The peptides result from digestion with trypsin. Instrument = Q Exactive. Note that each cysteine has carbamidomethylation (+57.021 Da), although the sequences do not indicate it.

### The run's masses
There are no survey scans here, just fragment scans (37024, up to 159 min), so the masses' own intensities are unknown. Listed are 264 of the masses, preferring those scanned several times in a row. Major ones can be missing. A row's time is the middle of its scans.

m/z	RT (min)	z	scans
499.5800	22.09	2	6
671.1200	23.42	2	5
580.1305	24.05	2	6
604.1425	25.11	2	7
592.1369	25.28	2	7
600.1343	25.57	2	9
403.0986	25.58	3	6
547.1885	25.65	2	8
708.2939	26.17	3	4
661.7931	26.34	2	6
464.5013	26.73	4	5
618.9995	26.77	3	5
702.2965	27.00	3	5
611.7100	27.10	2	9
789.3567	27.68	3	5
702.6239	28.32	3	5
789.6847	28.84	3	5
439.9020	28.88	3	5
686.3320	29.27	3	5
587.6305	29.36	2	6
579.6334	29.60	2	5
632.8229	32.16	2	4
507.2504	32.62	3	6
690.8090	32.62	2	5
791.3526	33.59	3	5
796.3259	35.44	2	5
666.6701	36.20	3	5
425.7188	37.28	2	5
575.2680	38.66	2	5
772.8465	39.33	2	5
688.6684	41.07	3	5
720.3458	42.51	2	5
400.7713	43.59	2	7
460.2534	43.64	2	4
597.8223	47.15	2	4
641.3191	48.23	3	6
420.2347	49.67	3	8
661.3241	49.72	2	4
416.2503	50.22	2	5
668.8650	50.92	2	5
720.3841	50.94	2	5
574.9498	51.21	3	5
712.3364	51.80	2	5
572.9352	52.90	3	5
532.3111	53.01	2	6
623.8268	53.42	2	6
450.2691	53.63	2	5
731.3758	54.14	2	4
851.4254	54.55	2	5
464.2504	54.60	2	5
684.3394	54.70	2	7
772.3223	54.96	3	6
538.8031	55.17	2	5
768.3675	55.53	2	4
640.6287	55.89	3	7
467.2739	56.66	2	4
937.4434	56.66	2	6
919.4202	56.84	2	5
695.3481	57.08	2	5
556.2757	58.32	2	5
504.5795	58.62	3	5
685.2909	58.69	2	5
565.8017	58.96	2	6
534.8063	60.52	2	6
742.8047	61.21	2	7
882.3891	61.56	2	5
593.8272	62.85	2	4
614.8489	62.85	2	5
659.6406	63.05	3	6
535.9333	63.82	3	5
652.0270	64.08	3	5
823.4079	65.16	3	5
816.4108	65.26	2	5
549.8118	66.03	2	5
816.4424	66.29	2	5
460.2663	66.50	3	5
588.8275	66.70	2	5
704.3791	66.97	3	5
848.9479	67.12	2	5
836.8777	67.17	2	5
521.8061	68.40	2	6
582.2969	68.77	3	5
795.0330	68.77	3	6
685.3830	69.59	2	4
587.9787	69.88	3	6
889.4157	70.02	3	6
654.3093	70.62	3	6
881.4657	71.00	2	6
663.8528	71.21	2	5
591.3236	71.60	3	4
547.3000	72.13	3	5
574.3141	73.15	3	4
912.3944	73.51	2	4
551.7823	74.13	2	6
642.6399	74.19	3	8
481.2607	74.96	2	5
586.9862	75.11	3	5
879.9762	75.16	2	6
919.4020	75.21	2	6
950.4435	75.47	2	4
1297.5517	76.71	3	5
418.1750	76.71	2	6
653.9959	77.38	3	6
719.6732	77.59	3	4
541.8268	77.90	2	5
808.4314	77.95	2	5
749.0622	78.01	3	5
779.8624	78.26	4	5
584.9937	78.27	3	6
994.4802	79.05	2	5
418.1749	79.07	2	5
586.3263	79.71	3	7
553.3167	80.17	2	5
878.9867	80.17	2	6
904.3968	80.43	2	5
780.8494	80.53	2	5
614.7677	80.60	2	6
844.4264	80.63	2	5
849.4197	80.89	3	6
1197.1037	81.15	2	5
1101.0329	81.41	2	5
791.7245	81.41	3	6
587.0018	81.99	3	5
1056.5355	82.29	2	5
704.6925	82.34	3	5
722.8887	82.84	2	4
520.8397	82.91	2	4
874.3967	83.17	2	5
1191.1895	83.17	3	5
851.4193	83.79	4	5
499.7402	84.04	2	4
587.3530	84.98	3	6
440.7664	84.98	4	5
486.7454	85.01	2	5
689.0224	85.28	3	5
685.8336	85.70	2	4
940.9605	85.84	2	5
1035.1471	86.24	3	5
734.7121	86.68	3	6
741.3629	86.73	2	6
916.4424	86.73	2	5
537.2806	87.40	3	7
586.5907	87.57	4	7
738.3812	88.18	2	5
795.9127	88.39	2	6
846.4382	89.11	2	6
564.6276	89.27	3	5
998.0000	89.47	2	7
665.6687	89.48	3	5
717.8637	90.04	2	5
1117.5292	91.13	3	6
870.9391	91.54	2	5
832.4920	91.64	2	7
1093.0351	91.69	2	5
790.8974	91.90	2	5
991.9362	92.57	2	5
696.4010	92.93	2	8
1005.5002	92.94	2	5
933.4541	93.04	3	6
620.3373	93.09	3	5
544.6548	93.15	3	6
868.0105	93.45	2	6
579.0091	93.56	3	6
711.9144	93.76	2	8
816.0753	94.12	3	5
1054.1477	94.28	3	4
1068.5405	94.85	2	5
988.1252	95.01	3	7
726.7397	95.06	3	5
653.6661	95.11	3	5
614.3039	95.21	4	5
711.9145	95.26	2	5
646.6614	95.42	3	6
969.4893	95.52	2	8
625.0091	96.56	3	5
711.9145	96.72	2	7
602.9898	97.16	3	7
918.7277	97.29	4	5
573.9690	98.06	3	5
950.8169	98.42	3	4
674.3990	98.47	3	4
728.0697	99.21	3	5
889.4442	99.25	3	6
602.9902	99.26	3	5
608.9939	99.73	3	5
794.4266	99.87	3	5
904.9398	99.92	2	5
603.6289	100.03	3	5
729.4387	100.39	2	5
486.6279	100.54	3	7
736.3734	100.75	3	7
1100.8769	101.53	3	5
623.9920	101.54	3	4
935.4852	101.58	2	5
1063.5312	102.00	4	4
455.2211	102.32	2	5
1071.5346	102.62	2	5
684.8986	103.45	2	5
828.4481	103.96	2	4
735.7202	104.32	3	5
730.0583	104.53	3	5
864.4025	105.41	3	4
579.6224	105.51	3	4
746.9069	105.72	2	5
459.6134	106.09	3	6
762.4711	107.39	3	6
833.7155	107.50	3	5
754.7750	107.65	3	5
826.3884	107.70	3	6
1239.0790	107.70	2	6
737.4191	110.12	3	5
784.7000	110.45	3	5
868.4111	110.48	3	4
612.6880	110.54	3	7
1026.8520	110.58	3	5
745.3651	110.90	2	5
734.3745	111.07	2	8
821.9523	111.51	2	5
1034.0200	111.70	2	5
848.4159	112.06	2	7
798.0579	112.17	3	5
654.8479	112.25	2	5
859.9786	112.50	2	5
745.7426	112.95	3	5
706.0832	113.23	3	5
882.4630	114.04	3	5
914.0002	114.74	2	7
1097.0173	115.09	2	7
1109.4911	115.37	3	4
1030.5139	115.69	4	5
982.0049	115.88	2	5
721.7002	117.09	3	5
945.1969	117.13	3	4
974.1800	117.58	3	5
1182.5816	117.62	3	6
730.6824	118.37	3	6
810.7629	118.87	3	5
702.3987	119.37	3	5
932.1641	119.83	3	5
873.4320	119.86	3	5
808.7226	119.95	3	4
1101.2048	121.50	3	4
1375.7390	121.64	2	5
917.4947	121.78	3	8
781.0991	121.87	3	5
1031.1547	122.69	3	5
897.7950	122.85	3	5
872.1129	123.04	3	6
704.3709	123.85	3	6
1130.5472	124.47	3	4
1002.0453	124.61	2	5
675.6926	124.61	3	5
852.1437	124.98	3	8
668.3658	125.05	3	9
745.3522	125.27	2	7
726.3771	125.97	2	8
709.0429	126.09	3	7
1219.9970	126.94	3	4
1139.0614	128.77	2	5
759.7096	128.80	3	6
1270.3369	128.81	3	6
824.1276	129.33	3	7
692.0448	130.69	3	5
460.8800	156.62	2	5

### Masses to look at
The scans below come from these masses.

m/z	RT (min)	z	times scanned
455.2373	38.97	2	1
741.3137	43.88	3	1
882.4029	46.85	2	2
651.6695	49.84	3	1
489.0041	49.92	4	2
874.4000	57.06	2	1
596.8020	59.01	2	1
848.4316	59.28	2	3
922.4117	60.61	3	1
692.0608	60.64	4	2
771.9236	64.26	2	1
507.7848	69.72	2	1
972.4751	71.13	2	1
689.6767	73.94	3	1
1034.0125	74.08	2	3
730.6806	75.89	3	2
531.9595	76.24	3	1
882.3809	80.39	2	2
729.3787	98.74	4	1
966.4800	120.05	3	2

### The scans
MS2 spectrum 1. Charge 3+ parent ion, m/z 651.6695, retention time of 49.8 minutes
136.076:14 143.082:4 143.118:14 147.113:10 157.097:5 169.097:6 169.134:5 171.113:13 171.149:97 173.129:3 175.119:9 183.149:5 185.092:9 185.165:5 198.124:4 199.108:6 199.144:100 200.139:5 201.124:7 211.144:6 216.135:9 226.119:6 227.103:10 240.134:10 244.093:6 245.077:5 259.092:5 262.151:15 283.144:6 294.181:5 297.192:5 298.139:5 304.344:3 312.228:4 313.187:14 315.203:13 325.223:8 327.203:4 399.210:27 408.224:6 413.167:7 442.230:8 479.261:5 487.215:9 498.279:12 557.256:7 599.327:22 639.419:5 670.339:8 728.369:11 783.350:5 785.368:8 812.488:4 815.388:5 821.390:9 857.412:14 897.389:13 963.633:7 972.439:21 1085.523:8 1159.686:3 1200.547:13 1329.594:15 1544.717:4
Peptide matches:
1) VVLPSKEDIDEETVHSR [99%]
Fragment annotation:
136.076 14 ?
143.082 4 ?
143.118 14 ?
147.113 10 ?
157.097 5 internal PS-CO
169.097 6 ?
169.134 5 ?
171.113 13 ?
171.149 97 a_2
173.129 3 internal TV-CO
175.119 9 y_1
183.149 5 internal LP-CO
185.092 9 internal PS
185.165 5 ?
198.124 4 internal SK-H2O
199.108 6 ?
199.144 100 b_2
200.139 5 ?
201.124 7 internal TV
211.144 6 internal LP
216.135 9 internal SK
226.119 6 ?
227.103 10 ?
240.134 10 ?
244.093 6 ?
245.077 5 internal ED
259.092 5 internal EE
262.151 15 y_2
283.144 6 ?
294.181 5 ?
297.192 5 ?
298.139 5 ?
304.344 3 ?
312.228 4 b_3
313.187 14 internal PSK
315.203 13 ?
325.223 8 ?
327.203 4 ?
399.210 27 y_3
408.224 6 ?
413.167 7 ?
442.230 8 internal PSKE
479.261 5 ?
487.215 9 ?
498.279 12 y_4
557.256 7 internal PSKED
599.327 22 y_5
639.419 5 ?
670.339 8 internal PSKEDI
728.369 11 y_6
783.350 5 ?
785.368 8 ?
812.488 4 ?
815.388 5 ?
821.390 9 y_14²⁺
857.412 14 y_7
897.389 13 ?
963.633 7 ?
972.439 21 y_8
1085.523 8 y_9
1159.686 3 ?
1200.547 13 y_10
1329.594 15 y_11
1544.717 4 y_13

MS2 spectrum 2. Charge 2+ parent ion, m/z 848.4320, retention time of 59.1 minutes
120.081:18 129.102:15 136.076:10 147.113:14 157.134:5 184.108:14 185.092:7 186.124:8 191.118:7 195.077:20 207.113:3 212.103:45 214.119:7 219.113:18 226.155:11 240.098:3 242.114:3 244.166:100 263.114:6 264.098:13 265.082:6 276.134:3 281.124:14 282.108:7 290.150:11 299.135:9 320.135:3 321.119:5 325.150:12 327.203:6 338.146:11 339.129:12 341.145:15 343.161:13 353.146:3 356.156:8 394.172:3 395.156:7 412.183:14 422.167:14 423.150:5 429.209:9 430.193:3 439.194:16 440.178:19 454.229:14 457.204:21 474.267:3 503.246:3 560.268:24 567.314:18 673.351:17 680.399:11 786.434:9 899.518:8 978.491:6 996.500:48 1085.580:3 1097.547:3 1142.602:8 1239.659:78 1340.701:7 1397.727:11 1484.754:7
Peptide matches:
1) NPSGTPGGELILGGSDPK [99%]
Fragment annotation:
120.081 18 ?
129.102 15 y_1-H2O
136.076 10 ?
147.113 14 y_1
157.134 5 ?
184.108 14 a_2
185.092 7 internal PS
186.124 8 ?
191.118 7 ?
195.077 20 b_2-NH3
207.113 3 ?
212.103 45 b_2
214.119 7 ?
219.113 18 ?
226.155 11 y_2-H2O
240.098 3 ?
242.114 3 internal PSG
244.166 100 y_2
263.114 6 ?
264.098 13 ?
265.082 6 ?
276.134 3 ?
281.124 14 b_3-H2O
282.108 7 b_3-NH3
290.150 11 ?
299.135 9 b_3
320.135 3 ?
321.119 5 ?
325.150 12 ?
327.203 6 ?
338.146 11 b_4-H2O
339.129 12 b_4-NH3
341.145 15 internal PGGE
343.161 13 internal PSGT
353.146 3 ?
356.156 8 b_4
394.172 3 ?
395.156 7 ?
412.183 14 ?
422.167 14 ?
423.150 5 ?
429.209 9 a_5
430.193 3 ?
439.194 16 b_5-H2O
440.178 19 b_5-NH3
454.229 14 internal PGGEL
457.204 21 b_5
474.267 3 ?
503.246 3 y_5
560.268 24 y_6
567.314 18 internal PGGELI
673.351 17 y_7
680.399 11 ?
786.434 9 y_8
899.518 8 y_9
978.491 6 ?
996.500 48 ?
1085.580 3 y_11
1097.547 3 ?
1142.602 8 y_12
1239.659 78 y_13
1340.701 7 y_14
1397.727 11 y_15
1484.754 7 y_16

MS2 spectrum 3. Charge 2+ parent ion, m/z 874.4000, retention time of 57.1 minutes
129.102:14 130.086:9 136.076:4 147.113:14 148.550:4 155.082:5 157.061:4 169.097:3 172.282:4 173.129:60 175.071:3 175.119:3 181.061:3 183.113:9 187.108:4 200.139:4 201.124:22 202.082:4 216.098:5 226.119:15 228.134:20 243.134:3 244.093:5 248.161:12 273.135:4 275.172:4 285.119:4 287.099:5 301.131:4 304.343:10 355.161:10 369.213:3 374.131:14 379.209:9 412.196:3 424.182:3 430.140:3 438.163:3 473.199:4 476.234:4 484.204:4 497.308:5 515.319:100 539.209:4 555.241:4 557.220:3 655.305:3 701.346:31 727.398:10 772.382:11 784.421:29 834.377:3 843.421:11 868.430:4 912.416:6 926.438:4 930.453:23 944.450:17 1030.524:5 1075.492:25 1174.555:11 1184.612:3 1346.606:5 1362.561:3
Peptide matches:
1) SISNGDVMCGPDPGLTK [99%]
Fragment annotation:
129.102 14 y_1-H2O
130.086 9 y_1-NH3
136.076 4 ?
147.113 14 y_1
148.550 4 ?
155.082 5 internal GP
157.061 4 ?
169.097 3 ?
172.282 4 ?
173.129 60 a_2
175.071 3 ?
175.119 3 ?
181.061 3 ?
183.113 9 b_2-H2O
187.108 4 ?
200.139 4 ?
201.124 22 b_2
202.082 4 internal SN
216.098 5 ?
226.119 15 ?
228.134 20 ?
243.134 3 ?
244.093 5 ?
248.161 12 y_2
273.135 4 ?
275.172 4 ?
285.119 4 ?
287.099 5 internal NGD
301.131 4 ?
304.343 10 ?
355.161 10 ?
369.213 3 internal PGLT
374.131 14 internal SNGD
379.209 9 ?
412.196 3 ?
424.182 3 ?
430.140 3 internal CGPD
438.163 3 ?
473.199 4 ?
476.234 4 ?
484.204 4 ?
497.308 5 y_5-H2O
515.319 100 y_5
539.209 4 ?
555.241 4 ?
557.220 3 b_6-NH3
655.305 3 b_7-H2O
701.346 31 ?
727.398 10 y_7
772.382 11 ?
784.421 29 y_8
834.377 3 ?
843.421 11 ?
868.430 4 ?
912.416 6 ?
926.438 4 y_9-H2O
930.453 23 ?
944.450 17 y_9
1030.524 5 ?
1075.492 25 y_10
1174.555 11 y_11
1184.612 3 ?
1346.606 5 y_13
1362.561 3 ?

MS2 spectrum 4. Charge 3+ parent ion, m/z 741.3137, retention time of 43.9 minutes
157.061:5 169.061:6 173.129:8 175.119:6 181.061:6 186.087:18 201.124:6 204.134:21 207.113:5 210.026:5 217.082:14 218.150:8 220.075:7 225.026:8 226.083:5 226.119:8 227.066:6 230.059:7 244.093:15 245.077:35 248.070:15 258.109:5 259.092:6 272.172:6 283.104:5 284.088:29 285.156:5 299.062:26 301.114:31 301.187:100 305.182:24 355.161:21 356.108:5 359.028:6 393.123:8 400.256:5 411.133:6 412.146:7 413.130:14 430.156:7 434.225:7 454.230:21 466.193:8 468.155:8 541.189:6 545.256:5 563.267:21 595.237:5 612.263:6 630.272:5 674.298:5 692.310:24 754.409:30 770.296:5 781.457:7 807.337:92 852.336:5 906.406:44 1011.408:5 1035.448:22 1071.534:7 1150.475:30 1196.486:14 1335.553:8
Peptide matches:
1) GAEGNEETVGQDEVDEEESAK [99%]
Fragment annotation:
157.061 5 ?
169.061 6 ?
173.129 8 ?
175.119 6 ?
181.061 6 ?
186.087 18 ?
201.124 6 y_2-NH3
204.134 21 ?
207.113 5 ?
210.026 5 ?
217.082 14 ?
218.150 8 y_2
220.075 7 ?
225.026 8 ?
226.083 5 ?
226.119 8 ?
227.066 6 ?
230.059 7 ?
244.093 15 ?
245.077 35 ?
248.070 15 ?
258.109 5 b_3
259.092 6 ?
272.172 6 ?
283.104 5 internal EGN-H2O
284.088 29 ?
285.156 5 internal VGQ
299.062 26 ?
301.114 31 internal EGN
301.187 100 ?
305.182 24 y_3
355.161 21 ?
356.108 5 ?
359.028 6 ?
393.123 8 ?
400.256 5 ?
411.133 6 ?
412.146 7 b_5-NH3
413.130 14 ?
430.156 7 internal EGNE
434.225 7 y_4
454.230 21 ?
466.193 8 ?
468.155 8 ?
541.189 6 b_6-NH3
545.256 5 y_5-H2O
563.267 21 y_5
595.237 5 ?
612.263 6 ?
630.272 5 ?
674.298 5 y_6-H2O
692.310 24 y_6
754.409 30 ?
770.296 5 b_8-H2O
781.457 7 ?
807.337 92 y_7
852.336 5 ?
906.406 44 y_8
1011.408 5 ?
1035.448 22 y_9
1071.534 7 ?
1150.475 30 y_10
1196.486 14 ?
1335.553 8 y_12

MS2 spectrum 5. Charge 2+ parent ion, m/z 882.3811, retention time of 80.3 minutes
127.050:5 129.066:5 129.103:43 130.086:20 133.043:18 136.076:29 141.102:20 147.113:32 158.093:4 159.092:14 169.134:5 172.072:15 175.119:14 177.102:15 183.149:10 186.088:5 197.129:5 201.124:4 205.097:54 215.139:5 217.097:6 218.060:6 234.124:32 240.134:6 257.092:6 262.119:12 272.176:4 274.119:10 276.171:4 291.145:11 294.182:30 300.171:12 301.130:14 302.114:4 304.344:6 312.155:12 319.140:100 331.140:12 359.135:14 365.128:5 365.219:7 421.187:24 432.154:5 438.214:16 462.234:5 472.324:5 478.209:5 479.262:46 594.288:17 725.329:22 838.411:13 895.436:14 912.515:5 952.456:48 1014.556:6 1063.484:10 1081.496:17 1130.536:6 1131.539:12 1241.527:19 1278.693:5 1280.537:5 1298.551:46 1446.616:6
Peptide matches:
1) FGNFGCEGGLMDNAFK [99%]
Fragment annotation:
127.050 5 ?
129.066 5 ?
129.103 43 y_1-H2O
130.086 20 y_1-NH3
133.043 18 Imm-C(cam)
136.076 29 ?
141.102 20 ?
147.113 32 y_1
158.093 4 internal NA-CO
159.092 14 ?
169.134 5 ?
172.072 15 internal GN
175.119 14 ?
177.102 15 a_2
183.149 10 ?
186.088 5 internal NA
197.129 5 ?
201.124 4 ?
205.097 54 b_2
215.139 5 ?
217.097 6 ?
218.060 6 internal GC
234.124 32 internal NF-CO
240.134 6 ?
257.092 6 ?
262.119 12 internal NF
272.176 4 ?
274.119 10 ?
276.171 4 y_2-H2O
291.145 11 a_3
294.182 30 y_2
300.171 12 ?
301.130 14 b_3-H2O
302.114 4 b_3-NH3
304.344 6 ?
312.155 12 ?
319.140 100 b_3
331.140 12 ?
359.135 14 ?
365.128 5 internal FGC
365.219 7 y_3
421.187 24 ?
432.154 5 internal MDNA
438.214 16 ?
462.234 5 y_4-NH3
472.324 5 ?
478.209 5 ?
479.262 46 y_4
594.288 17 y_5
725.329 22 y_6
838.411 13 y_7
895.436 14 y_8
912.515 5 ?
952.456 48 y_9
1014.556 6 ?
1063.484 10 y_10-H2O
1081.496 17 y_10
1130.536 6 ?
1131.539 12 ?
1241.527 19 y_11
1278.693 5 ?
1280.537 5 y_12-H2O
1298.551 46 y_12
1446.616 6 ?

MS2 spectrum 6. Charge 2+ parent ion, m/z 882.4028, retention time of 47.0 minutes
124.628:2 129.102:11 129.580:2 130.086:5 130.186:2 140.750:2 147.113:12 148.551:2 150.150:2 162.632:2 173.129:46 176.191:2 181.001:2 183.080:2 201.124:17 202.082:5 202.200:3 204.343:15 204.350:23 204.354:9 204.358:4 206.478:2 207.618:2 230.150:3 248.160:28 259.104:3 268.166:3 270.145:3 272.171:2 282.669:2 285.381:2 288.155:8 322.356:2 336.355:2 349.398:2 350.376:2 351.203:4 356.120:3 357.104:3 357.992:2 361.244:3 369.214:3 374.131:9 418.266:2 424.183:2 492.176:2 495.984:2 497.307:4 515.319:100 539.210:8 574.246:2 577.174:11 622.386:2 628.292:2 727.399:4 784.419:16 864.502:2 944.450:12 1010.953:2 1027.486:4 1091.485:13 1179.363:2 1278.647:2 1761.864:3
Relative to scan 3, the neutral mass is about 16.01 Da heavier. Shared peaks include that scan's b_2, y_1, y_2, y_5, y_7, y_8 and y_9. Shifted by that mass: that scan's y_10 to 1091.485.
Peptide matches:
1) SISNGDVM(ox)CGPDPGLTK [99%]
Fragment annotation:
124.628 2 ?
129.102 11 y_1-H2O
129.580 2 ?
130.086 5 y_1-NH3
130.186 2 ?
140.750 2 ?
147.113 12 y_1
148.551 2 ?
150.150 2 ?
162.632 2 ?
173.129 46 a_2
176.191 2 ?
181.001 2 ?
183.080 2 ?
201.124 17 b_2
202.082 5 internal SN
202.200 3 ?
204.343 15 ?
204.350 23 ?
204.354 9 ?
204.358 4 ?
206.478 2 ?
207.618 2 ?
230.150 3 y_2-H2O
248.160 28 y_2
259.104 3 internal SNG
268.166 3 internal PGL
270.145 3 b_3-H2O
272.171 2 ?
282.669 2 ?
285.381 2 ?
288.155 8 b_3
322.356 2 ?
336.355 2 ?
349.398 2 ?
350.376 2 ?
351.203 4 ?
356.120 3 ?
357.104 3 ?
357.992 2 ?
361.244 3 y_3
369.214 3 internal PGLT
374.131 9 internal SNGD
418.266 2 y_4
424.183 2 ?
492.176 2 ?
495.984 2 ?
497.307 4 y_5-H2O
515.319 100 y_5
539.210 8 ?
574.246 2 b_6
577.174 11 ?
622.386 2 ?
628.292 2 ?
727.399 4 y_7
784.419 16 y_8
864.502 2 ?
944.450 12 y_9
1010.953 2 ?
1027.486 4 y_10-CH4SO
1091.485 13 y_10
1179.363 2 ?
1278.647 2 ?
1761.864 3 ?

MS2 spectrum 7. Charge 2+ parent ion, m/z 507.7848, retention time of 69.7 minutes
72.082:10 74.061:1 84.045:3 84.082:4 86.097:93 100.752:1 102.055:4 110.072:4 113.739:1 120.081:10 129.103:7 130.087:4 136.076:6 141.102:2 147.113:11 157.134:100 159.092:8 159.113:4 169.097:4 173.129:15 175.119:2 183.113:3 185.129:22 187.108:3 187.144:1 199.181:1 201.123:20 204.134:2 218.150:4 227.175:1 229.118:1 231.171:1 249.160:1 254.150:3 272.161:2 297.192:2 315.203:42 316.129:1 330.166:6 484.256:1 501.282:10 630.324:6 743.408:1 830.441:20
Peptide matches:
1) AISLEWPAK [99%]
Fragment annotation:
72.082 10 ?
74.061 1 ?
84.045 3 Imm-E-H2O
84.082 4 Imm-K-NH3
86.097 93 Imm-L/I
100.752 1 ?
102.055 4 Imm-E
110.072 4 ?
113.739 1 ?
120.081 10 ?
129.103 7 y_1-H2O
130.087 4 y_1-NH3
136.076 6 ?
141.102 2 internal PA-CO
147.113 11 y_1
157.134 100 a_2
159.092 8 Imm-W
159.113 4 ?
169.097 4 internal PA
173.129 15 ?
175.119 2 ?
183.113 3 ?
185.129 22 b_2
187.108 3 ?
187.144 1 ?
199.181 1 ?
201.123 20 y_2-NH3
204.134 2 ?
218.150 4 y_2
227.175 1 ?
229.118 1 ?
231.171 1 ?
249.160 1 ?
254.150 3 b_3-H2O
272.161 2 b_3
297.192 2 y_3-H2O
315.203 42 y_3
316.129 1 internal EW
330.166 6 internal SLE
484.256 1 y_4-NH3
501.282 10 y_4
630.324 6 y_5
743.408 1 y_6
830.441 20 y_7

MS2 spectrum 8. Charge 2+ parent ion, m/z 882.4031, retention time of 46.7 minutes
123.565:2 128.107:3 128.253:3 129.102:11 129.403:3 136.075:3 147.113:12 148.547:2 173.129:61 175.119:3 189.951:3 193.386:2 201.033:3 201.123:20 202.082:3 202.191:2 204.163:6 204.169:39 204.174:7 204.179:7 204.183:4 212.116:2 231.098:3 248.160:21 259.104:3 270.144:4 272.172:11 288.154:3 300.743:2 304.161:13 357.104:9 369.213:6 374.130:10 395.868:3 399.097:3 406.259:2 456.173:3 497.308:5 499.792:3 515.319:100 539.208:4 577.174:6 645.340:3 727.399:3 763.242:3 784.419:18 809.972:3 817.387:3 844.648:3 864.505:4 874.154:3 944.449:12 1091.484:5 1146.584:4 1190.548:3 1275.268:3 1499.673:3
The same precursor as scan 6 and at about the same time. Shared peaks include scan 6's b_3, y_1, y_2, y_5, y_7, y_8, y_9 and y_10.
Peptide matches:
1) SISNGDVM(ox)CGPDPGLTK [99%]
Fragment annotation:
123.565 2 ?
128.107 3 ?
128.253 3 ?
129.102 11 y_1-H2O
129.403 3 ?
136.075 3 ?
147.113 12 y_1
148.547 2 ?
173.129 61 a_2
175.119 3 ?
189.951 3 ?
193.386 2 ?
201.033 3 ?
201.123 20 b_2
202.082 3 internal SN
202.191 2 ?
204.163 6 ?
204.169 39 ?
204.174 7 ?
204.179 7 ?
204.183 4 ?
212.116 2 ?
231.098 3 ?
248.160 21 y_2
259.104 3 internal SNG
270.144 4 b_3-H2O
272.172 11 ?
288.154 3 b_3
300.743 2 ?
304.161 13 ?
357.104 9 ?
369.213 6 internal PGLT
374.130 10 internal SNGD
395.868 3 ?
399.097 3 ?
406.259 2 ?
456.173 3 ?
497.308 5 y_5-H2O
499.792 3 ?
515.319 100 y_5
539.208 4 ?
577.174 6 ?
645.340 3 ?
727.399 3 y_7
763.242 3 ?
784.419 18 y_8
809.972 3 ?
817.387 3 ?
844.648 3 ?
864.505 4 ?
874.154 3 ?
944.449 12 y_9
1091.484 5 y_10
1146.584 4 ?
1190.548 3 y_11
1275.268 3 ?
1499.673 3 y_15-CH4SO

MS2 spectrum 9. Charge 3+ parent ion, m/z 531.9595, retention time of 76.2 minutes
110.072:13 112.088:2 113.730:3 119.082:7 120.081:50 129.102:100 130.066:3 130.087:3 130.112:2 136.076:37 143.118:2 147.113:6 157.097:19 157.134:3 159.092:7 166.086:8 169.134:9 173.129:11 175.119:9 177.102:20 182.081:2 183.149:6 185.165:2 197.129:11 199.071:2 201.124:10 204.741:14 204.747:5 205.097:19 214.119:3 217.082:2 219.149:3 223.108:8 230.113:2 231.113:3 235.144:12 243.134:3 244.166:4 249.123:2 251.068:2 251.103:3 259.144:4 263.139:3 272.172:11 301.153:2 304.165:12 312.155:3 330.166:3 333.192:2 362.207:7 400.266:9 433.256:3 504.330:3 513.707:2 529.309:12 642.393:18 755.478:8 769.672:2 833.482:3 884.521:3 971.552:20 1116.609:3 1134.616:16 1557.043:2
Peptide matches:
1) GVGFVYSELLEKPR [99%]
Fragment annotation:
110.072 13 ?
112.088 2 Imm-R-NH3
113.730 3 ?
119.082 7 ?
120.081 50 Imm-F
129.102 100 a_2
130.066 3 ?
130.087 3 ?
130.112 2 ?
136.076 37 Imm-Y
143.118 2 ?
147.113 6 ?
157.097 19 b_2
157.134 3 ?
159.092 7 ?
166.086 8 ?
169.134 9 ?
173.129 11 ?
175.119 9 y_1
177.102 20 internal GF-CO
182.081 2 ?
183.149 6 ?
185.165 2 ?
197.129 11 ?
199.071 2 internal SE-H2O
201.124 10 ?
204.741 14 ?
204.747 5 ?
205.097 19 internal GF
214.119 3 b_3
217.082 2 internal SE
219.149 3 ?
223.108 8 internal YS-CO
230.113 2 ?
231.113 3 ?
235.144 12 internal VY-CO
243.134 3 internal EL
244.166 4 ?
249.123 2 ?
251.068 2 ?
251.103 3 internal YS
259.144 4 ?
263.139 3 internal VY
272.172 11 y_2
301.153 2 ?
304.165 12 internal VGF
312.155 3 internal SEL-H2O
330.166 3 internal SEL
333.192 2 ?
362.207 7 ?
400.266 9 y_3
433.256 3 ?
504.330 3 ?
513.707 2 ?
529.309 12 y_4
642.393 18 y_5
755.478 8 y_6
769.672 2 ?
833.482 3 ?
884.521 3 y_7
971.552 20 y_8
1116.609 3 y_9-H2O
1134.616 16 y_9
1557.043 2 ?

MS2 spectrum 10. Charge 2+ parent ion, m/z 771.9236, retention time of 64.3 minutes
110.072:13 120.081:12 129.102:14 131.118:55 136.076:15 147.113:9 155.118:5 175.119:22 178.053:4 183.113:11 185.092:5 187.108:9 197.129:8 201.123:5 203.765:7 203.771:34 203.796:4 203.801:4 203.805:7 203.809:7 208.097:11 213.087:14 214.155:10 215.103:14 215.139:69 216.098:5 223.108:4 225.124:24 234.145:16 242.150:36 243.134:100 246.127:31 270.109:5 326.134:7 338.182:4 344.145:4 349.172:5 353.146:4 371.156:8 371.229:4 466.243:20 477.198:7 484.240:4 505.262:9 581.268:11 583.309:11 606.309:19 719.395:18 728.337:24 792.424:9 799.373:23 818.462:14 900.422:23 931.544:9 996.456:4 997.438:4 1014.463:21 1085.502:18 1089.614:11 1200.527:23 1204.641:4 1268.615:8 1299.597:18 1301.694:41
Peptide matches:
1) LQPDGTLVITGVDSK [99%]
Fragment annotation:
110.072 13 ?
120.081 12 ?
129.102 14 y_1-H2O
131.118 55 ?
136.076 15 ?
147.113 9 y_1
155.118 5 ?
175.119 22 ?
178.053 4 ?
183.113 11 ?
185.092 5 ?
187.108 9 ?
197.129 8 ?
201.123 5 ?
203.765 7 ?
203.771 34 ?
203.796 4 ?
203.801 4 ?
203.805 7 ?
203.809 7 ?
208.097 11 ?
213.087 14 ?
214.155 10 a_2
215.103 14 ?
215.139 69 ?
216.098 5 ?
223.108 4 ?
225.124 24 b_2-NH3
234.145 16 y_2
242.150 36 b_2
243.134 100 ?
246.127 31 ?
270.109 5 internal PDG
326.134 7 ?
338.182 4 ?
344.145 4 ?
349.172 5 y_3
353.146 4 ?
371.156 8 internal PDGT
371.229 4 internal GTLV
466.243 20 ?
477.198 7 ?
484.240 4 internal PDGTL
505.262 9 y_5
581.268 11 ?
583.309 11 internal PDGTLV
606.309 19 y_6
719.395 18 y_7
728.337 24 ?
792.424 9 ?
799.373 23 ?
818.462 14 y_8
900.422 23 ?
931.544 9 y_9
996.456 4 ?
997.438 4 ?
1014.463 21 ?
1085.502 18 ?
1089.614 11 y_11
1200.527 23 ?
1204.641 4 y_12
1268.615 8 ?
1299.597 18 ?
1301.694 41 y_13

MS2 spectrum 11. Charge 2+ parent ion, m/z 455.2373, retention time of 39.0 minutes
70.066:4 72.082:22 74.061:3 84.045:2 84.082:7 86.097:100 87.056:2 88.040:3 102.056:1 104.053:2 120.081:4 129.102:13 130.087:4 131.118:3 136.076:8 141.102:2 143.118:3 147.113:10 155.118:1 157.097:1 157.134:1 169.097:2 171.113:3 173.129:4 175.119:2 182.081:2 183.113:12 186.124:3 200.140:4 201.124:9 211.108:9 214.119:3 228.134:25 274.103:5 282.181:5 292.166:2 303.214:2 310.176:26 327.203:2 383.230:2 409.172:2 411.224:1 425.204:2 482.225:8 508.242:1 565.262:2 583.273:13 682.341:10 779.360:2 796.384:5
Peptide matches:
1) LNVTGDYK [99%]
Fragment annotation:
70.066 4 ?
72.082 22 Imm-V
74.061 3 Imm-T
84.045 2 ?
84.082 7 Imm-K-NH3
86.097 100 Imm-L/I
87.056 2 Imm-N
88.040 3 Imm-D
102.056 1 ?
104.053 2 ?
120.081 4 ?
129.102 13 y_1-H2O
130.087 4 y_1-NH3
131.118 3 ?
136.076 8 Imm-Y
141.102 2 ?
143.118 3 ?
147.113 10 y_1
155.118 1 ?
157.097 1 ?
157.134 1 ?
169.097 2 ?
171.113 3 ?
173.129 4 internal VT-CO
175.119 2 ?
182.081 2 ?
183.113 12 internal VT-H2O
186.124 3 internal NV-CO
200.140 4 a_2
201.124 9 internal VT
211.108 9 b_2-NH3
214.119 3 internal NV
228.134 25 b_2
274.103 5 internal TGD
282.181 5 ?
292.166 2 y_2-H2O
303.214 2 ?
310.176 26 y_2
327.203 2 b_3
383.230 2 ?
409.172 2 ?
411.224 1 b_4-NH3
425.204 2 y_3
482.225 8 y_4
508.242 1 ?
565.262 2 y_5-H2O
583.273 13 y_5
682.341 10 y_6
779.360 2 y_7-NH3
796.384 5 y_7

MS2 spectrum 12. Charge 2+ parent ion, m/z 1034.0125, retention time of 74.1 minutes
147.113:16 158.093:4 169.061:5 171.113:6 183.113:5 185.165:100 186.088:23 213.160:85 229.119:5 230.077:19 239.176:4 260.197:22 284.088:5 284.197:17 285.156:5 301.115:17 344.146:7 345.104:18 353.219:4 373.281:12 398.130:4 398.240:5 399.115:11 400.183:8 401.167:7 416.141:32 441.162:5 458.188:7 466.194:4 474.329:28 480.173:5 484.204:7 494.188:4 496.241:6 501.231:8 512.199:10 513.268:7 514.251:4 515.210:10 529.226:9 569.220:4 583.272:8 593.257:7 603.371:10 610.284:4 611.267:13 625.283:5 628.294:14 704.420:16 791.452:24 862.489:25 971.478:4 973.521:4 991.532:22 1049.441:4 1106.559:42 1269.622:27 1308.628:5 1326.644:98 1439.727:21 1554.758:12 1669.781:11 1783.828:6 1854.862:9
Peptide matches:
1) IVANDDLGYDEASTETLLK [99%]
Fragment annotation:
147.113 16 y_1
158.093 4 internal AN-CO
169.061 5 ?
171.113 6 internal VA
183.113 5 ?
185.165 100 a_2
186.088 23 internal AN
213.160 85 b_2
229.119 5 internal DL
230.077 19 internal ND
239.176 4 ?
260.197 22 y_2
284.088 5 ?
284.197 17 b_3
285.156 5 internal VAN
301.115 17 internal AND
344.146 7 internal DDL
345.104 18 internal NDD
353.219 4 ?
373.281 12 y_3
398.130 4 ?
398.240 5 b_4
399.115 11 ?
400.183 8 internal VAND
401.167 7 internal DDLG
416.141 32 internal ANDD
441.162 5 ?
458.188 7 internal NDDL
466.194 4 ?
474.329 28 y_4
480.173 5 ?
484.204 7 ?
494.188 4 ?
496.241 6 b_5-NH3
501.231 8 ?
512.199 10 ?
513.268 7 b_5
514.251 4 ?
515.210 10 ?
529.226 9 ?
569.220 4 ?
583.272 8 ?
593.257 7 ?
603.371 10 y_5
610.284 4 b_6-H2O
611.267 13 b_6-NH3
625.283 5 ?
628.294 14 b_6
704.420 16 y_6
791.452 24 y_7
862.489 25 y_8
971.478 4 ?
973.521 4 y_9-H2O
991.532 22 y_9
1049.441 4 ?
1106.559 42 y_10
1269.622 27 y_11
1308.628 5 y_12-H2O
1326.644 98 y_12
1439.727 21 y_13
1554.758 12 y_14
1669.781 11 y_15
1783.828 6 y_16
1854.862 9 y_17

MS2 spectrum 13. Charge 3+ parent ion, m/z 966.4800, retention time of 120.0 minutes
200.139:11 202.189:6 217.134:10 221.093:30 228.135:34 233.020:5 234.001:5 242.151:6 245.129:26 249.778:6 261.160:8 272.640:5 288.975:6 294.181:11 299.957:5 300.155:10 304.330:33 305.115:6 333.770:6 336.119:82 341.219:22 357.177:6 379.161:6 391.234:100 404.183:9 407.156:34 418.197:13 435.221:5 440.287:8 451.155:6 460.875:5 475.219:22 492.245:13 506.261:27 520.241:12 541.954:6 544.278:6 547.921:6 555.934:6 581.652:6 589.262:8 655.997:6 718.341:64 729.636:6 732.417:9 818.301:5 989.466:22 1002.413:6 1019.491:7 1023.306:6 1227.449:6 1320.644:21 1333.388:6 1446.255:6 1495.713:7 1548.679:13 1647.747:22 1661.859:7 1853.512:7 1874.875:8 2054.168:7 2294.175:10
Peptide matches:
1) GYDALLNIVLDNTTEYLRDPDDPFK [90%]
Fragment annotation:
200.139 11 internal LN-CO
202.189 6 ?
217.134 10 internal PF-CO
221.093 30 b_2
228.135 34 internal LN
233.020 5 ?
234.001 5 ?
242.151 6 ?
245.129 26 internal PF
249.778 6 ?
261.160 8 ?
272.640 5 ?
288.975 6 ?
294.181 11 y_2
299.957 5 ?
300.155 10 internal DAL
304.330 33 ?
305.115 6 ?
333.770 6 ?
336.119 82 b_3
341.219 22 internal LLN
357.177 6 ?
379.161 6 a_4
391.234 100 y_3
404.183 9 ?
407.156 34 b_4
418.197 13 ?
435.221 5 ?
440.287 8 internal LNIV
451.155 6 ?
460.875 5 ?
475.219 22 ?
492.245 13 a_5
506.261 27 y_4
520.241 12 b_5
541.954 6 ?
544.278 6 ?
547.921 6 ?
555.934 6 ?
581.652 6 ?
589.262 8 ?
655.997 6 ?
718.341 64 y_6
729.636 6 ?
732.417 9 ?
818.301 5 ?
989.466 22 y_8
1002.413 6 ?
1019.491 7 y_17²⁺
1023.306 6 ?
1227.449 6 ?
1320.644 21 ?
1333.388 6 ?
1446.255 6 ?
1495.713 7 y_12
1548.679 13 ?
1647.747 22 ?
1661.859 7 ?
1853.512 7 ?
1874.875 8 ?
2054.168 7 ?
2294.175 10 ?

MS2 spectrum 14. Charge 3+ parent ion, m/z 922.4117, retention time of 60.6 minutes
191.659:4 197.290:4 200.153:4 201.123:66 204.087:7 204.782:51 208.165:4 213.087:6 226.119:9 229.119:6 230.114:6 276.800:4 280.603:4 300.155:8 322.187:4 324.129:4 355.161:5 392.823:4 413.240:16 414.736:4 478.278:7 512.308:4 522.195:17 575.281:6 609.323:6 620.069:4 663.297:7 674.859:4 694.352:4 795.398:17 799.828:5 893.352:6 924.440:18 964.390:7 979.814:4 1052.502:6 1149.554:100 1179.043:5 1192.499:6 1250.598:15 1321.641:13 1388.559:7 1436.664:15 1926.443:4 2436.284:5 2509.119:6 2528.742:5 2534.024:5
Peptide matches:
1) DLPDGHDGWQAHDATPQETSEGVFR [99%]
Fragment annotation:
191.659 4 ?
197.290 4 ?
200.153 4 ?
201.123 66 a_2
204.087 7 ?
204.782 51 ?
208.165 4 ?
213.087 6 internal PD
226.119 9 internal PQ
229.119 6 b_2
230.114 6 ?
276.800 4 ?
280.603 4 ?
300.155 8 ?
322.187 4 y_2
324.129 4 internal AHD
355.161 5 internal PQE
392.823 4 ?
413.240 16 ?
414.736 4 ?
478.278 7 y_4
512.308 4 ?
522.195 17 internal PDGHD
575.281 6 y_10²⁺
609.323 6 ?
620.069 4 ?
663.297 7 ?
674.859 4 ?
694.352 4 y_6
795.398 17 y_7
799.828 5 b_15-H2O²⁺
893.352 6 ?
924.440 18 y_8
964.390 7 ?
979.814 4 ?
1052.502 6 y_9
1149.554 100 y_10
1179.043 5 ?
1192.499 6 b_11
1250.598 15 y_11
1321.641 13 y_12
1388.559 7 ?
1436.664 15 y_13
1926.443 4 ?
2436.284 5 ?
2509.119 6 ?
2528.742 5 ?
2534.024 5 ?

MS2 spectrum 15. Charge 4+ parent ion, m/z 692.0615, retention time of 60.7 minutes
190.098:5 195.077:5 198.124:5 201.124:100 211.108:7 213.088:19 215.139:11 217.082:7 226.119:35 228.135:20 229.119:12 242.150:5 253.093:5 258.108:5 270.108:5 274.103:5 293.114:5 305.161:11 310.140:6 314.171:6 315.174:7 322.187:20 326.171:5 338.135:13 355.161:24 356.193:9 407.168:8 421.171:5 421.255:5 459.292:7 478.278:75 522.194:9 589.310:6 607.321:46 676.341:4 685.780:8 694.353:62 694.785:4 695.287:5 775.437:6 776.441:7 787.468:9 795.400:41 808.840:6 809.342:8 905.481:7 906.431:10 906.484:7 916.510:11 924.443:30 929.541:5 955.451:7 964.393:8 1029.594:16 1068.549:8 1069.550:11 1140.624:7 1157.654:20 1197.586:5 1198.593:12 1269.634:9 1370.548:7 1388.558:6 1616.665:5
The same neutral mass as scan 14, in a different charge state and at about the same time. Recurring here: scan 14's b_2, y_2, y_4, y_6, y_7 and y_8.
Peptide matches:
1) DLPDGHDGWQAHDATPQETSEGVFR [90%]
Fragment annotation:
190.098 5 ?
195.077 5 ?
198.124 5 internal PQ-CO
201.124 100 a_2
211.108 7 b_2-H2O
213.088 19 internal PD
215.139 11 ?
217.082 7 internal SE
226.119 35 internal PQ
228.135 20 ?
229.119 12 b_2
242.150 5 ?
253.093 5 internal HD
258.108 5 internal QE
270.108 5 internal PDG
274.103 5 internal SEG
293.114 5 ?
305.161 11 y_2-NH3
310.140 6 ?
314.171 6 ?
315.174 7 ?
322.187 20 y_2
326.171 5 b_3
338.135 13 ?
355.161 24 internal PQE
356.193 9 ?
407.168 8 internal PDGH
421.171 5 ?
421.255 5 y_3
459.292 7 ?
478.278 75 y_4
522.194 9 internal PDGHD
589.310 6 y_5-H2O
607.321 46 y_5
676.341 4 y_6-H2O
685.780 8 ?
694.353 62 y_6
694.785 4 ?
695.287 5 ?
775.437 6 ?
776.441 7 ?
787.468 9 ?
795.400 41 y_7
808.840 6 b_15²⁺
809.342 8 b_15²⁺+i
905.481 7 ?
906.431 10 y_8-H2O
906.484 7 ?
916.510 11 ?
924.443 30 y_8
929.541 5 ?
955.451 7 ?
964.393 8 ?
1029.594 16 ?
1068.549 8 ?
1069.550 11 ?
1140.624 7 ?
1157.654 20 ?
1197.586 5 ?
1198.593 12 ?
1269.634 9 ?
1370.548 7 ?
1388.558 6 ?
1616.665 5 b_15

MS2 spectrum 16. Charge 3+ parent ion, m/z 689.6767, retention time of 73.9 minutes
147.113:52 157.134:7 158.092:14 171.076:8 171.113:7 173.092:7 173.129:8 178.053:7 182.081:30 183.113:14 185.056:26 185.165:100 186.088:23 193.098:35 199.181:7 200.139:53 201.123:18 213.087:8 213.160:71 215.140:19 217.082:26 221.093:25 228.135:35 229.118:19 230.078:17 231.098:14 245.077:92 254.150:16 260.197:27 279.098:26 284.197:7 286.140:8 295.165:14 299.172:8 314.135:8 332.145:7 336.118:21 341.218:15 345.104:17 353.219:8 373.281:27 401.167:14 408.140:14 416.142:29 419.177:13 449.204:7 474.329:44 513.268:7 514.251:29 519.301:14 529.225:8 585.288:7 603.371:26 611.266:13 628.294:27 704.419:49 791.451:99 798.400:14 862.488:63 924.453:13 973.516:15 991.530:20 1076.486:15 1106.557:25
The same neutral mass as scan 12, in a different charge state and at about the same time. Recurring here: that scan's y_3, y_4, y_5, y_6, y_7, y_8, y_9 and y_10.
Peptide matches:
1) IVANDDLGYDEASTETLLK [99%]
Fragment annotation:
147.113 52 y_1
157.134 7 ?
158.092 14 internal AN-CO
171.076 8 ?
171.113 7 internal VA
173.092 7 ?
173.129 8 ?
178.053 7 ?
182.081 30 ?
183.113 14 ?
185.056 26 ?
185.165 100 a_2
186.088 23 internal AN
193.098 35 internal GY-CO
199.181 7 ?
200.139 53 ?
201.123 18 internal DL-CO
213.087 8 internal TE-H2O
213.160 71 b_2
215.140 19 internal TL
217.082 26 internal DE-CO
221.093 25 internal GY
228.135 35 ?
229.118 19 internal DL
230.078 17 internal ND
231.098 14 internal TE
245.077 92 internal DE
254.150 16 ?
260.197 27 y_2
279.098 26 internal YD
284.197 7 b_3
286.140 8 internal DLG
295.165 14 ?
299.172 8 ?
314.135 8 internal TET-H2O
332.145 7 internal TET
336.118 21 internal GYD
341.218 15 ?
345.104 17 internal NDD
353.219 8 ?
373.281 27 y_3
401.167 14 internal DDLG
408.140 14 internal YDE
416.142 29 internal ANDD
419.177 13 internal STET
449.204 7 internal DLGY
474.329 44 y_4
513.268 7 b_5
514.251 29 ?
519.301 14 ?
529.225 8 ?
585.288 7 ?
603.371 26 y_5
611.266 13 b_6-NH3
628.294 27 b_6
704.419 49 y_6
791.451 99 y_7
798.400 14 b_8
862.488 63 y_8
924.453 13 ?
973.516 15 y_9-H2O
991.530 20 y_9
1076.486 15 b_10
1106.557 25 y_10

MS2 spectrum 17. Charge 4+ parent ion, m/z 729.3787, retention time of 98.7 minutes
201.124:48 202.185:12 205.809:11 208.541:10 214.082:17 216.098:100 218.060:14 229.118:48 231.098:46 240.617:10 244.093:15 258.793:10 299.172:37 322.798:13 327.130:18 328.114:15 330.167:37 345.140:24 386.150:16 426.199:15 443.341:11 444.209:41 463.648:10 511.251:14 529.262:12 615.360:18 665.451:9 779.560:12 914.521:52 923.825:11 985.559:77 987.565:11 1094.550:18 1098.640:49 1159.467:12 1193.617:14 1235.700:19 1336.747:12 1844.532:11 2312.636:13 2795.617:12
Peptide matches:
1) AINTEVVGCSVDSVFTHLAWINTPRK [90%]
Fragment annotation:
201.124 48 ?
202.185 12 ?
205.809 11 ?
208.541 10 ?
214.082 17 ?
216.098 100 ?
218.060 14 ?
229.118 48 ?
231.098 46 ?
240.617 10 ?
244.093 15 ?
258.793 10 ?
299.172 37 b_3
322.798 13 ?
327.130 18 internal NTE-H2O
328.114 15 ?
330.167 37 internal TEV
345.140 24 internal NTE
386.150 16 ?
426.199 15 ?
443.341 11 ?
444.209 41 internal NTEV
463.648 10 ?
511.251 14 b_5-H2O
529.262 12 b_5
615.360 18 y_5
665.451 9 ?
779.560 12 ?
914.521 52 y_7
923.825 11 ?
985.559 77 y_8
987.565 11 ?
1094.550 18 y_19²⁺
1098.640 49 y_9
1159.467 12 ?
1193.617 14 y_21²⁺
1235.700 19 y_10
1336.747 12 y_11
1844.532 11 ?
2312.636 13 ?
2795.617 12 ?

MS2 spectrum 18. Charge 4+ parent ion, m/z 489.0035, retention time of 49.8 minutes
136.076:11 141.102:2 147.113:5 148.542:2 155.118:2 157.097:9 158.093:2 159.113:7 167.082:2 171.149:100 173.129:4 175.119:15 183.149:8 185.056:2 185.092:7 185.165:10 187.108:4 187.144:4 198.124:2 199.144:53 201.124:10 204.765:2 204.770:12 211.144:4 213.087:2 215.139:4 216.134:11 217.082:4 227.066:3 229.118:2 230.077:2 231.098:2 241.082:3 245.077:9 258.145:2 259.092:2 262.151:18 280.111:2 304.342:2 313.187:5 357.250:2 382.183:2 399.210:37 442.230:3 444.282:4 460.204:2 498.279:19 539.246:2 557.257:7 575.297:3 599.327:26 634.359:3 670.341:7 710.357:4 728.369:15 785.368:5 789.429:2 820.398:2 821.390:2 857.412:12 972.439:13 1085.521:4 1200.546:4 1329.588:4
Same neutral mass as scan 1, at another charge and at about the same time. Recurring here: that scan's y_5, y_6, y_7, y_8, y_9, y_10, y_11 and y_14²⁺.
Peptide matches:
1) VVLPSKEDIDEETVHSR [99%]
Fragment annotation:
136.076 11 ?
141.102 2 ?
147.113 5 ?
148.542 2 ?
155.118 2 ?
157.097 9 internal PS-CO
158.093 2 y_1-NH3
159.113 7 ?
167.082 2 internal PS-H2O
171.149 100 a_2
173.129 4 internal TV-CO
175.119 15 y_1
183.149 8 internal LP-CO
185.056 2 ?
185.092 7 internal PS
185.165 10 ?
187.108 4 ?
187.144 4 ?
198.124 2 internal SK-H2O
199.144 53 b_2
201.124 10 internal TV
204.765 2 ?
204.770 12 ?
211.144 4 internal LP
213.087 2 internal ET-H2O
215.139 4 ?
216.134 11 internal SK
217.082 4 internal ED-CO
227.066 3 internal ED-H2O
229.118 2 internal DI
230.077 2 ?
231.098 2 internal ET
241.082 3 internal EE-H2O
245.077 9 internal ED
258.145 2 internal KE
259.092 2 internal EE
262.151 18 y_2
280.111 2 ?
304.342 2 ?
313.187 5 internal PSK
357.250 2 ?
382.183 2 y_3-NH3
399.210 37 y_3
442.230 3 internal PSKE
444.282 4 ?
460.204 2 internal SKED
498.279 19 y_4
539.246 2 ?
557.257 7 internal PSKED
575.297 3 ?
599.327 26 y_5
634.359 3 ?
670.341 7 internal PSKEDI
710.357 4 y_6-H2O
728.369 15 y_6
785.368 5 ?
789.429 2 ?
820.398 2 ?
821.390 2 y_14²⁺
857.412 12 y_7
972.439 13 y_8
1085.521 4 y_9
1200.546 4 y_10
1329.588 4 y_11

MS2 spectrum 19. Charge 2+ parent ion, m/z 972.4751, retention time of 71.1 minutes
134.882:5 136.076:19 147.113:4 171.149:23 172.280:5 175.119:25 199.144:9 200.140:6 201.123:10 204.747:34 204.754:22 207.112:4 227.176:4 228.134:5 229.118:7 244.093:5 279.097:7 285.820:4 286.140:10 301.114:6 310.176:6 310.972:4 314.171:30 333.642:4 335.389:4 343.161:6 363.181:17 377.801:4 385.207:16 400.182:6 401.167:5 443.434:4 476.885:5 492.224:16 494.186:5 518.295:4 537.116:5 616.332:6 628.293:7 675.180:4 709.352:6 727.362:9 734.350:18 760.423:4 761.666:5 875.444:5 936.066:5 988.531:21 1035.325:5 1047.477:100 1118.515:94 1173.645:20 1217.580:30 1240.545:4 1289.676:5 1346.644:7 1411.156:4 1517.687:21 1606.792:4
Peptide matches:
1) VVDLGDQVAPTDIEEGMR [99%]
Fragment annotation:
134.882 5 ?
136.076 19 ?
147.113 4 ?
171.149 23 a_2
172.280 5 ?
175.119 25 y_1
199.144 9 b_2
200.140 6 internal QV-CO
201.123 10 internal DL-CO
204.747 34 ?
204.754 22 ?
207.112 4 ?
227.176 4 ?
228.134 5 internal QV
229.118 7 internal DL
244.093 5 internal DQ
279.097 7 ?
285.820 4 ?
286.140 10 internal DLG
301.114 6 internal GDQ
310.176 6 ?
310.972 4 ?
314.171 30 b_3
333.642 4 ?
335.389 4 ?
343.161 6 internal DQV
363.181 17 y_3
377.801 4 ?
385.207 16 internal VDLG
400.182 6 internal GDQV
401.167 5 internal DLGD
443.434 4 ?
476.885 5 ?
492.224 16 y_4
494.186 5 ?
518.295 4 ?
537.116 5 ?
616.332 6 ?
628.293 7 ?
675.180 4 ?
709.352 6 b_7-H2O
727.362 9 b_7
734.350 18 y_6
760.423 4 ?
761.666 5 ?
875.444 5 ?
936.066 5 ?
988.531 21 ?
1035.325 5 ?
1047.477 100 y_9
1118.515 94 y_10
1173.645 20 ?
1217.580 30 y_11
1240.545 4 ?
1289.676 5 ?
1346.644 7 ?
1411.156 4 ?
1517.687 21 y_14
1606.792 4 ?

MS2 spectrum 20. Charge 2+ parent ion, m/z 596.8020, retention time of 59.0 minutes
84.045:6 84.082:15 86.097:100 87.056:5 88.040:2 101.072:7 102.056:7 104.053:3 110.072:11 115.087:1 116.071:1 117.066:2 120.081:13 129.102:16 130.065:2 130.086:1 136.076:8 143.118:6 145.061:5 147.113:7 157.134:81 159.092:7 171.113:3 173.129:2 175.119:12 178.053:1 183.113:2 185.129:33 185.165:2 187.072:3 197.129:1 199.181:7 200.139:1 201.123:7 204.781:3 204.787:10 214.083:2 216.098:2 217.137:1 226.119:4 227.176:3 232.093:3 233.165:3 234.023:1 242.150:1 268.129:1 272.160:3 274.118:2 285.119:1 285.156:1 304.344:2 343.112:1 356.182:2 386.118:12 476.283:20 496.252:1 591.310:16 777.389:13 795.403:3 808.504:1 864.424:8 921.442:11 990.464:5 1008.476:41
Peptide matches:
1) ALSGSWDSTLR [99%]
Fragment annotation:
84.045 6 ?
84.082 15 ?
86.097 100 Imm-L/I
87.056 5 ?
88.040 2 Imm-D
101.072 7 ?
102.056 7 ?
104.053 3 ?
110.072 11 ?
115.087 1 ?
116.071 1 ?
117.066 2 internal SG-CO
120.081 13 ?
129.102 16 ?
130.065 2 ?
130.086 1 ?
136.076 8 ?
143.118 6 ?
145.061 5 internal SG
147.113 7 ?
157.134 81 a_2
159.092 7 Imm-W
171.113 3 ?
173.129 2 internal LS-CO
175.119 12 y_1
178.053 1 ?
183.113 2 internal LS-H2O
185.129 33 b_2
185.165 2 ?
187.072 3 ?
197.129 1 ?
199.181 7 ?
200.139 1 ?
201.123 7 internal LS
204.781 3 ?
204.787 10 ?
214.083 2 internal SGS-H2O
216.098 2 ?
217.137 1 ?
226.119 4 ?
227.176 3 ?
232.093 3 internal SGS
233.165 3 ?
234.023 1 ?
242.150 1 ?
268.129 1 ?
272.160 3 b_3
274.118 2 internal SW
285.119 1 ?
285.156 1 ?
304.344 2 ?
343.112 1 ?
356.182 2 ?
386.118 12 ?
476.283 20 y_4
496.252 1 ?
591.310 16 y_5
777.389 13 y_6
795.403 3 ?
808.504 1 ?
864.424 8 y_7
921.442 11 y_8
990.464 5 y_9-H2O
1008.476 41 y_9

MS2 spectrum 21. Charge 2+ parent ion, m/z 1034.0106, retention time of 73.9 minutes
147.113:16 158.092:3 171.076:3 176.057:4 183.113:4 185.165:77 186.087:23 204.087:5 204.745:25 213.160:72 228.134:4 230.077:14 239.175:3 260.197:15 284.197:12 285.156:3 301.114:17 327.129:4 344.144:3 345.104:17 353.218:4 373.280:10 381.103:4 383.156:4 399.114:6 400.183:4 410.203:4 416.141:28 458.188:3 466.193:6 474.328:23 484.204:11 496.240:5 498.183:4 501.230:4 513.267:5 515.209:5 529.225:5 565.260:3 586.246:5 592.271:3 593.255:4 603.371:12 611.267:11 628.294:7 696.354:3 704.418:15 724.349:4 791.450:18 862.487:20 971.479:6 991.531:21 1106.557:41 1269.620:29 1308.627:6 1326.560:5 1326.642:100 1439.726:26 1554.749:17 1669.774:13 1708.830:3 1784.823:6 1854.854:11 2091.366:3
Same neutral mass as scan 16, at another charge and at about the same time. Shared peaks include scan 16's y_3, y_4, y_5, y_6, y_7, y_8, y_9 and y_10.
Peptide matches:
1) IVANDDLGYDEASTETLLK [99%]
Fragment annotation:
147.113 16 y_1
158.092 3 internal AN-CO
171.076 3 ?
176.057 4 ?
183.113 4 ?
185.165 77 a_2
186.087 23 internal AN
204.087 5 ?
204.745 25 ?
213.160 72 b_2
228.134 4 ?
230.077 14 internal ND
239.175 3 ?
260.197 15 y_2
284.197 12 b_3
285.156 3 internal VAN
301.114 17 internal AND
327.129 4 ?
344.144 3 internal DDL
345.104 17 internal NDD
353.218 4 ?
373.280 10 y_3
381.103 4 ?
383.156 4 ?
399.114 6 ?
400.183 4 internal VAND
410.203 4 ?
416.141 28 internal ANDD
458.188 3 internal NDDL
466.193 6 ?
474.328 23 y_4
484.204 11 ?
496.240 5 b_5-NH3
498.183 4 ?
501.230 4 ?
513.267 5 b_5
515.209 5 ?
529.225 5 ?
565.260 3 ?
586.246 5 ?
592.271 3 ?
593.255 4 ?
603.371 12 y_5
611.267 11 b_6-NH3
628.294 7 b_6
696.354 3 ?
704.418 15 y_6
724.349 4 b_7-NH3
791.450 18 y_7
862.487 20 y_8
971.479 6 ?
991.531 21 y_9
1106.557 41 y_10
1269.620 29 y_11
1308.627 6 y_12-H2O
1326.560 5 ?
1326.642 100 y_12
1439.726 26 y_13
1554.749 17 y_14
1669.774 13 y_15
1708.830 3 ?
1784.823 6 ?
1854.854 11 y_17
2091.366 3 ?

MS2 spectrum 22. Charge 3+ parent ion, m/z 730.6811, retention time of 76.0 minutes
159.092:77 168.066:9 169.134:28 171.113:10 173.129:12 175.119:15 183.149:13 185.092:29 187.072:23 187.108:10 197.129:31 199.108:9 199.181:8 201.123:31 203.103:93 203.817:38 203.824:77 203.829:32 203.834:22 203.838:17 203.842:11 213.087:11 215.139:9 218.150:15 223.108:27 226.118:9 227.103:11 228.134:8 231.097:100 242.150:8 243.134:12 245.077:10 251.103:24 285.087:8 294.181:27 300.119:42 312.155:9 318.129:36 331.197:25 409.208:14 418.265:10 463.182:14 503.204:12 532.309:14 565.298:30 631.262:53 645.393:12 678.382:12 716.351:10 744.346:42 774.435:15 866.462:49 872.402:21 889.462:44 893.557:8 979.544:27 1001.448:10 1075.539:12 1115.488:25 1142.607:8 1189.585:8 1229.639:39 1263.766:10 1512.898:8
Peptide matches:
1) ARCDQLQENWDELNSLAK [99%]
Fragment annotation:
159.092 77 Imm-W
168.066 9 ?
169.134 28 ?
171.113 10 ?
173.129 12 ?
175.119 15 ?
183.149 13 ?
185.092 29 ?
187.072 23 ?
187.108 10 ?
197.129 31 ?
199.108 9 ?
199.181 8 ?
201.123 31 y_2-NH3
203.103 93 ?
203.817 38 ?
203.824 77 ?
203.829 32 ?
203.834 22 ?
203.838 17 ?
203.842 11 ?
213.087 11 ?
215.139 9 ?
218.150 15 y_2
223.108 27 ?
226.118 9 ?
227.103 11 ?
228.134 8 ?
231.097 100 ?
242.150 8 ?
243.134 12 ?
245.077 10 ?
251.103 24 ?
285.087 8 ?
294.181 27 ?
300.119 42 ?
312.155 9 ?
318.129 36 ?
331.197 25 ?
409.208 14 ?
418.265 10 y_4
463.182 14 ?
503.204 12 b_4
532.309 14 y_5
565.298 30 ?
631.262 53 b_5
645.393 12 y_6
678.382 12 ?
716.351 10 a_6
744.346 42 b_6
774.435 15 y_7
866.462 49 ?
872.402 21 b_7
889.462 44 y_8
893.557 8 ?
979.544 27 ?
1001.448 10 b_8
1075.539 12 y_9
1115.488 25 b_9
1142.607 8 ?
1189.585 8 y_10
1229.639 39 ?
1263.766 10 ?
1512.898 8 ?

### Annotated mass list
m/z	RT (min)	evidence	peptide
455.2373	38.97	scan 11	LNVTGDYK
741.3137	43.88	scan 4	GAEGNEETVGQDEVDEEESAK
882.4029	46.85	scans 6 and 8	SISNGDVM(ox)CGPDPGLTK
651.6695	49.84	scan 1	VVLPSKEDIDEETVHSR
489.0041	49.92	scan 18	VVLPSKEDIDEETVHSR
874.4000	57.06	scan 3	SISNGDVMCGPDPGLTK
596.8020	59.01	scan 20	ALSGSWDSTLR
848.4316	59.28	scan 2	NPSGTPGGELILGGSDPK
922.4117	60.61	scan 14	DLPDGHDGWQAHDATPQETSEGVFR
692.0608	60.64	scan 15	DLPDGHDGWQAHDATPQETSEGVFR
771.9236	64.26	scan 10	LQPDGTLVITGVDSK
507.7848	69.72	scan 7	AISLEWPAK
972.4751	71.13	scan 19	VVDLGDQVAPTDIEEGMR
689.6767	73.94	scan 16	IVANDDLGYDEASTETLLK
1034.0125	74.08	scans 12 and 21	IVANDDLGYDEASTETLLK
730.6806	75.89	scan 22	ARCDQLQENWDELNSLAK
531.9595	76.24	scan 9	GVGFVYSELLEKPR
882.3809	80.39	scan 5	FGNFGCEGGLMDNAFK
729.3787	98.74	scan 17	AINTEVVGCSVDSVFTHLAWINTPRK
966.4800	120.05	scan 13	GYDALLNIVLDNTTEYLRDPDDPFK